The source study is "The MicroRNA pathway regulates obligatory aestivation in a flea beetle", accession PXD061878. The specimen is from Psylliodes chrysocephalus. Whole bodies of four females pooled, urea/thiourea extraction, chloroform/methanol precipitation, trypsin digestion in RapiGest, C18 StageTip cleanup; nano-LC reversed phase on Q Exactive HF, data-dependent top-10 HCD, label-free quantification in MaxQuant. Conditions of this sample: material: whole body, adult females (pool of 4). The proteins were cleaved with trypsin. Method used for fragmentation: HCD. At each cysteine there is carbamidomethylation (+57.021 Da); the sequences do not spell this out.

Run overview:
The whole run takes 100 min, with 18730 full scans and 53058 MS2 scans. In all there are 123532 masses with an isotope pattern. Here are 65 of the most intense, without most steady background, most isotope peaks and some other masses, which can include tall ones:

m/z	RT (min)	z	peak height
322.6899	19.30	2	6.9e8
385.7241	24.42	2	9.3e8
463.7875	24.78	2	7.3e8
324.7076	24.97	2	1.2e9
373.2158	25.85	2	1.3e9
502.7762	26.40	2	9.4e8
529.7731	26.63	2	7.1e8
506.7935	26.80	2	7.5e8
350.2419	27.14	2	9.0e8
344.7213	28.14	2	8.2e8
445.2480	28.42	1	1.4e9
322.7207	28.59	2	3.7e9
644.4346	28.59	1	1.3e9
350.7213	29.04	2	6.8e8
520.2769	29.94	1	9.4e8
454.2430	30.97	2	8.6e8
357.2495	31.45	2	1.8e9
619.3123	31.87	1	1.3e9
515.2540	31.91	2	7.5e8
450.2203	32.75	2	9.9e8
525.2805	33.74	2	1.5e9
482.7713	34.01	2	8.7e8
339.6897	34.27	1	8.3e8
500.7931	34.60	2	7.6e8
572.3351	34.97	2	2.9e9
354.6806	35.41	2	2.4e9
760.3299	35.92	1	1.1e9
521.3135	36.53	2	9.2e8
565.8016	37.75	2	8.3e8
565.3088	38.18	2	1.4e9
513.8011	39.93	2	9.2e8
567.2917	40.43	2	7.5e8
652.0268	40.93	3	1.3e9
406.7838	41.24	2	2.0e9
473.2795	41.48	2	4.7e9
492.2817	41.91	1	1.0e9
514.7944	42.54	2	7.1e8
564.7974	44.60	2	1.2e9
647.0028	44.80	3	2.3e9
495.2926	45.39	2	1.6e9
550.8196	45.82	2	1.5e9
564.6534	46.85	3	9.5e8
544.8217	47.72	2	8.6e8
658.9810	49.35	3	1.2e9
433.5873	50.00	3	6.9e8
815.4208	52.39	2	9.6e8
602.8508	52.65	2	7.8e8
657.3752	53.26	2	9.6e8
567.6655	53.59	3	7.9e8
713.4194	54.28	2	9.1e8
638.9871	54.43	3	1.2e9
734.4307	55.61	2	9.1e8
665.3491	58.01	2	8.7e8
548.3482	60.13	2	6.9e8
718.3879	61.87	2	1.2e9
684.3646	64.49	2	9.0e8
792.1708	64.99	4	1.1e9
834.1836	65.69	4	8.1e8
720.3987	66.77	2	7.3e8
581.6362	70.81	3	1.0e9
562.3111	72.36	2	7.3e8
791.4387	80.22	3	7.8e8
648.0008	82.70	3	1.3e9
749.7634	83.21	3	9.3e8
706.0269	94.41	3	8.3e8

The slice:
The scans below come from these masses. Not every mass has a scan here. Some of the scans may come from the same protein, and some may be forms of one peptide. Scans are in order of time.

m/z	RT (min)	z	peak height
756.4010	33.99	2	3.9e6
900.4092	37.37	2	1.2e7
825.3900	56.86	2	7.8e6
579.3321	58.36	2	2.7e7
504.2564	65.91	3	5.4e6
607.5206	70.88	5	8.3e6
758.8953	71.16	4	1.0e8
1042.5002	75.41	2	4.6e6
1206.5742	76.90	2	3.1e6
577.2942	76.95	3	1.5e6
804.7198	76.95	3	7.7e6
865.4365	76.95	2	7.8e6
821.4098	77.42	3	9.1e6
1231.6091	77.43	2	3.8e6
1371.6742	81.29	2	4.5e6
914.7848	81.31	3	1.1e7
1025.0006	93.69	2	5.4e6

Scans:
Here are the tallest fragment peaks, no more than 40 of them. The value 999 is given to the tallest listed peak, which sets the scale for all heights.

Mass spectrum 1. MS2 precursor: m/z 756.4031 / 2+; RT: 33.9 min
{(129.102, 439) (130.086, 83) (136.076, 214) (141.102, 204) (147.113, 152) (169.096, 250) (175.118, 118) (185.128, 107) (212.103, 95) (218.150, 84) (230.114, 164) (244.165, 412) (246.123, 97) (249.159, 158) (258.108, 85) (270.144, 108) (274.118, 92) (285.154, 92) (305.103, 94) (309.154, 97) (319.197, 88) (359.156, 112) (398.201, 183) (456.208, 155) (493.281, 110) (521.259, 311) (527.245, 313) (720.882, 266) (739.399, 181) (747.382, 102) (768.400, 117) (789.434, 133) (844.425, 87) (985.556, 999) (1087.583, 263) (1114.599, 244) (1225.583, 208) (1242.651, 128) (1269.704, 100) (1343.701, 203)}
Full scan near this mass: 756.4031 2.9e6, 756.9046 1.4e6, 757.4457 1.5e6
Peaks accounted for:
147.113 → y(1)
218.150 → y(2)
319.197 → y(3)
789.434 → y(7)
985.556 → y(9)
493.281 → y(9) 2+
1114.599 → y(10)
1242.651 → y(11)
1343.701 → y(12)
720.882 → y(13) 2+
169.096 → b(2)
270.144 → b(3)
398.201 → b(4)
527.245 → b(5)
129.102 → y(1)-H2O
130.086 → y(1)-NH3
141.102 → a(2)
212.103 → internal-TQ-H2O
230.114 → internal-TQ
258.108 → internal-QE
359.156 → internal-TQE
456.208 → internal-PTQE
Suggested sequence: APTQEPVIEEVTAK - secure, 99%
From: Thioredoxin domain-containing protein (PSYICH_LOCUS13822, A0A9P0DBS1)

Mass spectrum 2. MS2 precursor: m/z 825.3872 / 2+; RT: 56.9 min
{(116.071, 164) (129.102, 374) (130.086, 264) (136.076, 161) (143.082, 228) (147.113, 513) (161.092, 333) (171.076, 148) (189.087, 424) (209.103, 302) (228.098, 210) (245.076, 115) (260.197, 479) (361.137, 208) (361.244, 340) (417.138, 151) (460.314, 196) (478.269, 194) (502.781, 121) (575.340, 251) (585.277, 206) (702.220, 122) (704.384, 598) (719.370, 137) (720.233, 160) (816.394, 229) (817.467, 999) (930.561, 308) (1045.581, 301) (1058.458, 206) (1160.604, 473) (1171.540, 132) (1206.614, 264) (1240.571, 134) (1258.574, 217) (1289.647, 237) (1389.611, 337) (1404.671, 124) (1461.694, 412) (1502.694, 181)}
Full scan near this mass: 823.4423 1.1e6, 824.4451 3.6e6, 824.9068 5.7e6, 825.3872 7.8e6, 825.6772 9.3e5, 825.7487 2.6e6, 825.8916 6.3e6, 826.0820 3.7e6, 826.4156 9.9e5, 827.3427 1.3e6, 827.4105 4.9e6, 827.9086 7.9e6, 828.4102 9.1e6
Peaks accounted for:
147.113 → y(1)
260.197 → y(2)
361.244 → y(3)
460.314 → y(4)
575.340 → y(5)
704.384 → y(6)
817.467 → y(7)
1045.581 → y(9)
1160.604 → y(10)
1289.647 → y(11)
1404.671 → y(12)
1461.694 → y(13)
189.087 → b(2)
361.137 → b(4)
720.233 → b(7)
129.102 → y(1)-H2O
130.086 → y(1)-NH3
171.076 → b(2)-H2O
228.098 → b(3)-H2O
702.220 → b(7)-H2O
161.092 → a(2)
816.394 → p-H2O 2+
245.076 → internal-DE
Suggested sequence: STGDEDDIIEDVTLK - probable, 90%
From: Thioredoxin domain-containing protein (PSYICH_LOCUS13822, A0A9P0DBS1)

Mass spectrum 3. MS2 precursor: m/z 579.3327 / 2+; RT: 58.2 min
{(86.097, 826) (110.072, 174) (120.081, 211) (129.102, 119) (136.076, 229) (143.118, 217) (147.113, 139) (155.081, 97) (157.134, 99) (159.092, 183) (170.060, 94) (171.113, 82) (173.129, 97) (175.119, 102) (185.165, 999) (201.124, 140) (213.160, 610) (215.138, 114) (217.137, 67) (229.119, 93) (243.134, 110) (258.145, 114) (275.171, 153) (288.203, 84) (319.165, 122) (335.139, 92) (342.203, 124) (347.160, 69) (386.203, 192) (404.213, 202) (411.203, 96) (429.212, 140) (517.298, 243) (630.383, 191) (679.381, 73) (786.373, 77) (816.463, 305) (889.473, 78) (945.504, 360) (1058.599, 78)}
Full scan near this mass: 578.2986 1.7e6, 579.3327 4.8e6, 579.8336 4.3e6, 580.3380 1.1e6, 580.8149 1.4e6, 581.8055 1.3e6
Peaks accounted for:
147.113 → y(1)
275.171 → y(2)
404.213 → y(3)
517.298 → y(4)
630.383 → y(5)
816.463 → y(6)
945.504 → y(7)
213.160 → b(2)
342.203 → b(3)
129.102 → y(1)-H2O
258.145 → y(2)-NH3
386.203 → y(3)-H2O
185.165 → a(2)
215.138 → internal-LE-CO
243.134 → internal-LE
411.203 → internal-LEW-H2O
429.212 → internal-LEW
86.097 → imm. L/I
159.092 → imm. W
Suggested sequence: VLEWLIEQK - secure, 99%
From: a variant or close relative of Thioredoxin domain-containing protein (PSYICH_LOCUS13822, A0A9P0DBS1)

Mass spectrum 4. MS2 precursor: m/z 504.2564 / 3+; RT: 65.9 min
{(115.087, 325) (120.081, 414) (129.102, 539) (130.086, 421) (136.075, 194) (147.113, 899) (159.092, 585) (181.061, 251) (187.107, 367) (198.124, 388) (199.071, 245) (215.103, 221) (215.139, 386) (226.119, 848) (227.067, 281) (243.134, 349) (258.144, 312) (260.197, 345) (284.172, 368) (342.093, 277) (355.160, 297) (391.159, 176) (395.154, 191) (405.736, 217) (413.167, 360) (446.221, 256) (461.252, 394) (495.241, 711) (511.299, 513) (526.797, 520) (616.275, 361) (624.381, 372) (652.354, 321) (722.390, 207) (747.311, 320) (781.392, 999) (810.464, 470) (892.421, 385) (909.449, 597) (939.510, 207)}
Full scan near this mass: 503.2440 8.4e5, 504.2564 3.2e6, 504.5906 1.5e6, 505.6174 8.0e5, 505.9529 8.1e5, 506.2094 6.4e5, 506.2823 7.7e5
Peaks accounted for:
147.113 → y(1)
284.172 → y(2)
511.299 → y(4)
624.381 → y(5)
810.464 → y(6)
405.736 → y(6) 2+
939.510 → y(7)
526.797 → y(8) 2+
129.102 → y(1)-H2O
130.086 → y(1)-NH3
461.252 → y(7)-H2O 2+
227.067 → b(2)-H2O
342.093 → b(3)-H2O
159.092 → imm. W
Suggested sequence: EDDVLEWLVQHK - secure, 99%
From: Thioredoxin domain-containing protein (PSYICH_LOCUS13822, A0A9P0DBS1)

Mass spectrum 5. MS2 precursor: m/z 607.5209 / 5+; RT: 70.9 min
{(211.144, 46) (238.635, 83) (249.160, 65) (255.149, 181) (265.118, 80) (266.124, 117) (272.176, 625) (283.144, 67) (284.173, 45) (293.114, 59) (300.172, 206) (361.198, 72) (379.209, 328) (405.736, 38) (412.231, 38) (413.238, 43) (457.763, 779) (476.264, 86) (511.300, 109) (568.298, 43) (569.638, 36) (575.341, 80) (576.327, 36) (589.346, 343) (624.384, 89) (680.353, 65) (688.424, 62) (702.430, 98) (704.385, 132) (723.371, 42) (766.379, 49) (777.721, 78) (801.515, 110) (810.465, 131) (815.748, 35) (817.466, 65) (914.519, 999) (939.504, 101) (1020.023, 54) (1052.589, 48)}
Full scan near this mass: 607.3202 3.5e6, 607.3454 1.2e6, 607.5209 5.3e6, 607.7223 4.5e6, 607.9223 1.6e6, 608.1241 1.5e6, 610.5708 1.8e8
Peaks accounted for:
284.173 → y(2)
412.231 → y(3)
511.300 → y(4)
624.384 → y(5)
810.465 → y(6)
405.736 → y(6) 2+
939.504 → y(7)
1052.589 → y(8)
576.327 → y(9) 2+
1020.023 → y(17) 2+
680.353 → y(17) 3+
723.371 → y(18) 3+
777.721 → y(19) 3+
266.124 → b(2)
379.209 → b(3)
476.264 → b(4)
238.635 → b(4) 2+
589.346 → b(5)
702.430 → b(6)
361.198 → b(3)-H2O
Suggested sequence: HQIPIIYEGELTKEDDVLEWLVQHK at M+1 - secure, 99%
From: Thioredoxin domain-containing protein (PSYICH_LOCUS13822, A0A9P0DBS1)

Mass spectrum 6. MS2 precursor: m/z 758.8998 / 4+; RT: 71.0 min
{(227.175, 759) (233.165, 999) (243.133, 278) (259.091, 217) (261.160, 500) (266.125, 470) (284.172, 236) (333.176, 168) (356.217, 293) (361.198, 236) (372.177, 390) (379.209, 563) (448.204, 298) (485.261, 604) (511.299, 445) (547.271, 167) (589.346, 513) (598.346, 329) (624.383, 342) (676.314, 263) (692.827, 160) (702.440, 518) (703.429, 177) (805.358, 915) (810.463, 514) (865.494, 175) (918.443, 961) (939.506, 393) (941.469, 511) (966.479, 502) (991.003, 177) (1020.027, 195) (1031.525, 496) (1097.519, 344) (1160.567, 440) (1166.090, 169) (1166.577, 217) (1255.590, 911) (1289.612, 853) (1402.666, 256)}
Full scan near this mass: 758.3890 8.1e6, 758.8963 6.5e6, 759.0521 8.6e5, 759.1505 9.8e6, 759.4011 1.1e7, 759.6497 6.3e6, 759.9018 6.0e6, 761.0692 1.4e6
Against scan 4, the neutral mass is about 1521.82 Da heavier. Recurring here: scan 4's y(2), y(4), y(5), y(6) and y(7).
Peaks accounted for:
284.172 → y(2)
511.299 → y(4)
624.383 → y(5)
810.463 → y(6)
939.506 → y(7)
1020.027 → y(17) 2+
1166.090 → y(19) 2+
266.125 → b(2)
379.209 → b(3)
589.346 → b(5)
865.494 → b(7)
941.469 → b(16) 2+
991.003 → b(17) 2+
361.198 → b(3)-H2O
Suggested sequence: HQIPIIYEGELTKEDDVLEWLVQHK - secure, 99%
From: Thioredoxin domain-containing protein (PSYICH_LOCUS13822, A0A9P0DBS1)

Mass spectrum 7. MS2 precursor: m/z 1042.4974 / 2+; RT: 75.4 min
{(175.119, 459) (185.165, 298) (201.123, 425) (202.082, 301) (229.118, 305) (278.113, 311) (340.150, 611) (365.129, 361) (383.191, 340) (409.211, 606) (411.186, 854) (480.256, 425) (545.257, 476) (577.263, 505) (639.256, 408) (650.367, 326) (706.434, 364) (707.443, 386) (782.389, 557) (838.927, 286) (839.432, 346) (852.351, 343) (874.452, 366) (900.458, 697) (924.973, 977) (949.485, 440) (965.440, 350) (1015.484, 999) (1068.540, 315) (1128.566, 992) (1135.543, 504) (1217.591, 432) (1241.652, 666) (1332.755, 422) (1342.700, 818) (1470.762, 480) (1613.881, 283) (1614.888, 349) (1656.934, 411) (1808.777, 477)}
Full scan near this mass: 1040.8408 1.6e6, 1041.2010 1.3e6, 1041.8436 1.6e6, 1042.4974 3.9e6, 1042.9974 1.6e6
Peaks accounted for:
175.119 → y(1)
480.256 → y(4)
650.367 → y(6)
900.458 → y(8)
1015.484 → y(9)
1128.566 → y(10)
1241.652 → y(11)
1342.700 → y(12)
1470.762 → y(13)
365.129 → internal-CGF
Suggested sequence: FTCGFQTLIDSYGIAAYR at M+1 - probable, 90%

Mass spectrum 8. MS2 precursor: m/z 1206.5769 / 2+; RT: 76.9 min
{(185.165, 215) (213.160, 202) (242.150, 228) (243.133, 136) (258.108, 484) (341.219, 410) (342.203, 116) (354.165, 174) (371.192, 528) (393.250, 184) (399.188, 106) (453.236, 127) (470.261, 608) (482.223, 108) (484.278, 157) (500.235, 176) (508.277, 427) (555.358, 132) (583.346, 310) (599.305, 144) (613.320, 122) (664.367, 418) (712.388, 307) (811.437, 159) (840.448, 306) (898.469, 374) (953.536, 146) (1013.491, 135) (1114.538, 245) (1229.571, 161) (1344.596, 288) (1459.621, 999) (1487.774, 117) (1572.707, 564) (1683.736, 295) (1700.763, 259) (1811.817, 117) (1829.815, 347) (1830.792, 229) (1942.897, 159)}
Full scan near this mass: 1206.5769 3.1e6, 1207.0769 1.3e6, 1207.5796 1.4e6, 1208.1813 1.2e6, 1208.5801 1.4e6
Peaks accounted for:
393.250 → y(3)
508.277 → y(4)
664.367 → y(6)
811.437 → y(7)
898.469 → y(8)
1013.491 → y(9)
1114.538 → y(10)
1229.571 → y(11)
1344.596 → y(12)
1459.621 → y(13)
1572.707 → y(14)
1700.763 → y(15)
1829.815 → y(16)
1942.897 → y(17)
213.160 → b(2)
341.219 → b(3)
470.261 → b(4)
583.346 → b(5)
712.388 → b(6)
840.448 → b(7)
953.536 → b(8)
1683.736 → y(15)-NH3
453.236 → b(4)-NH3
185.165 → a(2)
242.150 → internal-LQ
243.133 → internal-EL
258.108 → internal-QE
371.192 → internal-LQE
484.278 → internal-LQEL
500.235 → internal-QELE
Suggested sequence: VLQELEQIDDDTDSFGVDFVK - secure, 99%
From: Thioredoxin domain-containing protein (PSYICH_LOCUS13822, A0A9P0DBS1)

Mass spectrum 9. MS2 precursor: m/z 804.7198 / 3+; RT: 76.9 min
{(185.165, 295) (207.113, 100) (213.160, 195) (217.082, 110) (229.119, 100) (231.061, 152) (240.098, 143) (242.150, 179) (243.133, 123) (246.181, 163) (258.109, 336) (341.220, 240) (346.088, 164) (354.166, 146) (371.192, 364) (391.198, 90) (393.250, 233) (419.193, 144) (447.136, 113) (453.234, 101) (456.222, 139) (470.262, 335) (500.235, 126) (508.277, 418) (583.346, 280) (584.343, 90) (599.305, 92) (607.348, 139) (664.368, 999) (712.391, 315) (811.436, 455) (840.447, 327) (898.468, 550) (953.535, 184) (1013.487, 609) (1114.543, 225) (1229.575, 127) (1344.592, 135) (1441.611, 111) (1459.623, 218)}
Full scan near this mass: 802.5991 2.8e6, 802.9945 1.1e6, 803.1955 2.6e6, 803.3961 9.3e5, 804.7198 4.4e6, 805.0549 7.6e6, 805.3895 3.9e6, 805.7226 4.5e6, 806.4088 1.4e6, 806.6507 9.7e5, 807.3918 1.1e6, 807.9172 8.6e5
Same neutral mass as scan 8, in a different charge state and at about the same time. The peaks in common include that scan's y(6), y(7), y(8), y(9), y(10), y(11), y(12) and y(13).
Peaks accounted for:
246.181 → y(2)
393.250 → y(3)
508.277 → y(4)
607.348 → y(5)
664.368 → y(6)
811.436 → y(7)
898.468 → y(8)
1013.487 → y(9)
1114.543 → y(10)
1229.575 → y(11)
1344.592 → y(12)
1459.623 → y(13)
213.160 → b(2)
341.220 → b(3)
470.262 → b(4)
583.346 → b(5)
712.391 → b(6)
840.447 → b(7)
953.535 → b(8)
1441.611 → y(13)-H2O
453.234 → b(4)-NH3
185.165 → a(2)
217.082 → internal-DT
229.119 → internal-ID
231.061 → internal-DD
240.098 → internal-QE-H2O
242.150 → internal-LQ
243.133 → internal-EL
258.109 → internal-QE
346.088 → internal-DDD
371.192 → internal-LQE
391.198 → internal-SFGV
419.193 → internal-FGVD
447.136 → internal-DDDT
500.235 → internal-QELE
Suggested sequence: VLQELEQIDDDTDSFGVDFVK - secure, 99%
From: Thioredoxin domain-containing protein (PSYICH_LOCUS13822, A0A9P0DBS1)

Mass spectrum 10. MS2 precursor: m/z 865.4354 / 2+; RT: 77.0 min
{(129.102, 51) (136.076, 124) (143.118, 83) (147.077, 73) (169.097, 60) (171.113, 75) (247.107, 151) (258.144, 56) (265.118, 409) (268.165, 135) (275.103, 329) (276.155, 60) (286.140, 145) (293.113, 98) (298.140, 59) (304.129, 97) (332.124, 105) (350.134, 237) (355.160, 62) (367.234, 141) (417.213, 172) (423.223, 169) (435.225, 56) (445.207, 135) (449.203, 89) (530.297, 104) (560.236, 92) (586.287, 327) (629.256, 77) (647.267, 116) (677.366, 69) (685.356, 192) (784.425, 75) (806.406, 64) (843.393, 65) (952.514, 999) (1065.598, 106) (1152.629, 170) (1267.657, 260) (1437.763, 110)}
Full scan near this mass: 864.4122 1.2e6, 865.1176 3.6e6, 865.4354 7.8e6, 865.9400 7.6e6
Peaks accounted for:
276.155 → y(2)
423.223 → y(3)
586.287 → y(4)
685.356 → y(5)
784.425 → y(6)
952.514 → y(8)
1065.598 → y(9)
1152.629 → y(10)
1267.657 → y(11)
1437.763 → y(13)
293.113 → b(2)
350.134 → b(3)
129.102 → y(1)-H2O
258.144 → y(2)-H2O
275.103 → b(2)-H2O
332.124 → b(3)-H2O
445.207 → b(4)-H2O
560.236 → b(5)-H2O
647.267 → b(6)-H2O
265.118 → a(2)
143.118 → internal-GL-CO
169.097 → internal-PA
171.113 → internal-GL
268.165 → internal-PAV
286.140 → internal-GLD
367.234 → internal-PAVV
449.203 → internal-YGLD
530.297 → internal-PAVVY
677.366 → internal-PAVVYF
136.076 → imm. Y
Suggested sequence: EYGLDSLPAVVYFEK - secure, 99%
From: Thioredoxin domain-containing protein (PSYICH_LOCUS13822, A0A9P0DBS1)

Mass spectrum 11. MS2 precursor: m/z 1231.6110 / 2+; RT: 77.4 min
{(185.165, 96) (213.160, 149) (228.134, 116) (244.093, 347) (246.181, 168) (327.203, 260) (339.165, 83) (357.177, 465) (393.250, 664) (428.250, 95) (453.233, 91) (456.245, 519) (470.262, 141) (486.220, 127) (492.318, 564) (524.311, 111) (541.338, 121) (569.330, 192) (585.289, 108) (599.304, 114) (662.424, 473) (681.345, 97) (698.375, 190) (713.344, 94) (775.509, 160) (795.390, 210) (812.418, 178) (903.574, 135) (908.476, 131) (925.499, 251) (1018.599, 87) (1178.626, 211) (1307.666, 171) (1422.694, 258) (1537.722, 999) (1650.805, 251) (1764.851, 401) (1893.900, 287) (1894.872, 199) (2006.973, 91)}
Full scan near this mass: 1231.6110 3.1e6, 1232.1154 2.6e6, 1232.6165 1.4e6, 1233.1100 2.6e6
Peaks accounted for:
246.181 → y(2)
393.250 → y(3)
492.318 → y(4)
662.424 → y(6)
775.509 → y(7)
903.574 → y(8)
1018.599 → y(9)
1178.626 → y(10)
1307.666 → y(11)
1422.694 → y(12)
1537.722 → y(13)
1650.805 → y(14)
1764.851 → y(15)
1893.900 → y(16)
2006.973 → y(17)
213.160 → b(2)
327.203 → b(3)
456.245 → b(4)
569.330 → b(5)
698.375 → b(6)
812.418 → b(7)
925.499 → b(8)
681.345 → b(6)-NH3
795.390 → b(7)-NH3
908.476 → b(8)-NH3
185.165 → a(2)
428.250 → a(4)
541.338 → a(5)
228.134 → internal-LN
244.093 → internal-NE
339.165 → internal-LNE-H2O
357.177 → internal-LNE
470.262 → internal-LNEL
486.220 → internal-NELE
Suggested sequence: VLNELENIDDECDQLGIVFVK - secure, 99%
From: Thioredoxin domain-containing protein (PSYICH_LOCUS13822, A0A9P0DBS1)

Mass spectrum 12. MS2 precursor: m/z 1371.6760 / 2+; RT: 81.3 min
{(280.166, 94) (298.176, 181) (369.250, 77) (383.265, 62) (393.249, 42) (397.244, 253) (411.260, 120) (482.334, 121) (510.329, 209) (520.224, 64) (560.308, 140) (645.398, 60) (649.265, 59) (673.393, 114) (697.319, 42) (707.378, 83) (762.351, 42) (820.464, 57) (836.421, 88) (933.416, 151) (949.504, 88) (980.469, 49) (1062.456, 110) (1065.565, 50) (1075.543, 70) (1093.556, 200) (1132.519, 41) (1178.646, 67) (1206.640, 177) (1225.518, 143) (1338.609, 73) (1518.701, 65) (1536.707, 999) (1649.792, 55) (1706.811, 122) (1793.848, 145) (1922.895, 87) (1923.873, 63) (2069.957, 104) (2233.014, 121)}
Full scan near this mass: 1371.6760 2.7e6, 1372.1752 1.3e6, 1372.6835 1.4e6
Peaks accounted for:
520.224 → y(4)
649.265 → y(5)
762.351 → y(6)
933.416 → y(8)
1062.456 → y(9)
1225.518 → y(10)
1338.609 → y(11)
1536.707 → y(13)
1649.792 → y(14)
1706.811 → y(15)
1793.848 → y(16)
1922.895 → y(17)
2069.957 → y(18)
2233.014 → y(19)
298.176 → b(3)
411.260 → b(4)
510.329 → b(5)
673.393 → b(6)
820.464 → b(7)
949.504 → b(8)
1093.556 → b(10)
1206.640 → b(11)
1518.701 → y(13)-H2O
280.166 → b(3)-H2O
393.249 → b(4)-H2O
1075.543 → b(10)-H2O
383.265 → a(4)
482.334 → a(5)
645.398 → a(6)
1065.565 → a(10)
1178.646 → a(11)
397.244 → internal-PSLV
560.308 → internal-PSLVY
707.378 → internal-PSLVYF
Suggested sequence: IPSLVYFESGIPTLYEGNLEDEEK - secure, 99%
From: Thioredoxin domain-containing protein (PSYICH_LOCUS13822, A0A9P0DBS1)

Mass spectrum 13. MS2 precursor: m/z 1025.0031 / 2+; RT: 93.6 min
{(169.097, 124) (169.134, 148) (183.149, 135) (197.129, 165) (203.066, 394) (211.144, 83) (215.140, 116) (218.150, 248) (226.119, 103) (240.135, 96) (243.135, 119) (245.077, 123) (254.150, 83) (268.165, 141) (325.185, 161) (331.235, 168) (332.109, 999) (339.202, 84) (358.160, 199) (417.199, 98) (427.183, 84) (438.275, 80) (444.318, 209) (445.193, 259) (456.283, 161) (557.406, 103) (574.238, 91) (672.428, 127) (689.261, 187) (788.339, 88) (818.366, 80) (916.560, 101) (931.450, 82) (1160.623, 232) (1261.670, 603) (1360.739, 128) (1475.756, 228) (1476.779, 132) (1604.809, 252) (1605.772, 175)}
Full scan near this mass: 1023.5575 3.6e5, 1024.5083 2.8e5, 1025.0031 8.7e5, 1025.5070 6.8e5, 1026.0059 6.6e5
Peaks accounted for:
218.150 → y(2)
331.235 → y(3)
444.318 → y(4)
557.406 → y(5)
672.428 → y(6)
916.560 → y(8)
1160.623 → y(10)
1261.670 → y(11)
1360.739 → y(12)
1475.756 → y(13)
1604.809 → y(14)
203.066 → b(2)
332.109 → b(3)
445.193 → b(4)
574.238 → b(5)
689.261 → b(6)
788.339 → b(7)
427.183 → b(4)-H2O
417.199 → a(4)
215.140 → internal-EI-CO
243.135 → internal-EI
245.077 → internal-DE
358.160 → internal-DEI
Suggested sequence: SDEIEDVTDEMLDILIAK - secure, 99%
From: Thioredoxin domain-containing protein (PSYICH_LOCUS13822, A0A9P0DBS1)

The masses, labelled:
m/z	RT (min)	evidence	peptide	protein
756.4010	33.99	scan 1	APTQEPVIEEVTAK	Thioredoxin domain-containing protein (A0A9P0DBS1)
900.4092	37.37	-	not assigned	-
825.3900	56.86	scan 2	STGDEDDIIEDVTLK	Thioredoxin domain-containing protein (A0A9P0DBS1)
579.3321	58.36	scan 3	VLEWLIEQK	a variant or close relative of Thioredoxin domain-containing protein (A0A9P0DBS1)
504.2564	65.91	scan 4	EDDVLEWLVQHK	Thioredoxin domain-containing protein (A0A9P0DBS1)
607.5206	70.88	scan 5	HQIPIIYEGELTKEDDVLEWLVQHK at M+1	Thioredoxin domain-containing protein (A0A9P0DBS1)
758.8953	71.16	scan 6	HQIPIIYEGELTKEDDVLEWLVQHK	Thioredoxin domain-containing protein (A0A9P0DBS1)
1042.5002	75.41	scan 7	FTCGFQTLIDSYGIAAYR at M+1	-
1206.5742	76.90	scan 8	VLQELEQIDDDTDSFGVDFVK	Thioredoxin domain-containing protein (A0A9P0DBS1)
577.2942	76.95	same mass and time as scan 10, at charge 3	EYGLDSLPAVVYFEK	Thioredoxin domain-containing protein (A0A9P0DBS1)
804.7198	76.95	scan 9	VLQELEQIDDDTDSFGVDFVK	Thioredoxin domain-containing protein (A0A9P0DBS1)
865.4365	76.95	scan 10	EYGLDSLPAVVYFEK	Thioredoxin domain-containing protein (A0A9P0DBS1)
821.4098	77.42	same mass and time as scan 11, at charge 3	VLNELENIDDECDQLGIVFVK	Thioredoxin domain-containing protein (A0A9P0DBS1)
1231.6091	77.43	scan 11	VLNELENIDDECDQLGIVFVK	Thioredoxin domain-containing protein (A0A9P0DBS1)
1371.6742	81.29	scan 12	IPSLVYFESGIPTLYEGNLEDEEK	Thioredoxin domain-containing protein (A0A9P0DBS1)
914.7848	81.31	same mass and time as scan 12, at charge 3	IPSLVYFESGIPTLYEGNLEDEEK	Thioredoxin domain-containing protein (A0A9P0DBS1)
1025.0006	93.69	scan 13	SDEIEDVTDEMLDILIAK	Thioredoxin domain-containing protein (A0A9P0DBS1)

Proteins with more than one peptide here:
- Scans 1, 2, 3, 4, 5, 6, 8, 9, 10, 11, 12 and 13: 10 peptides of Thioredoxin domain-containing protein (PSYICH_LOCUS13822, A0A9P0DBS1) or of its close relatives.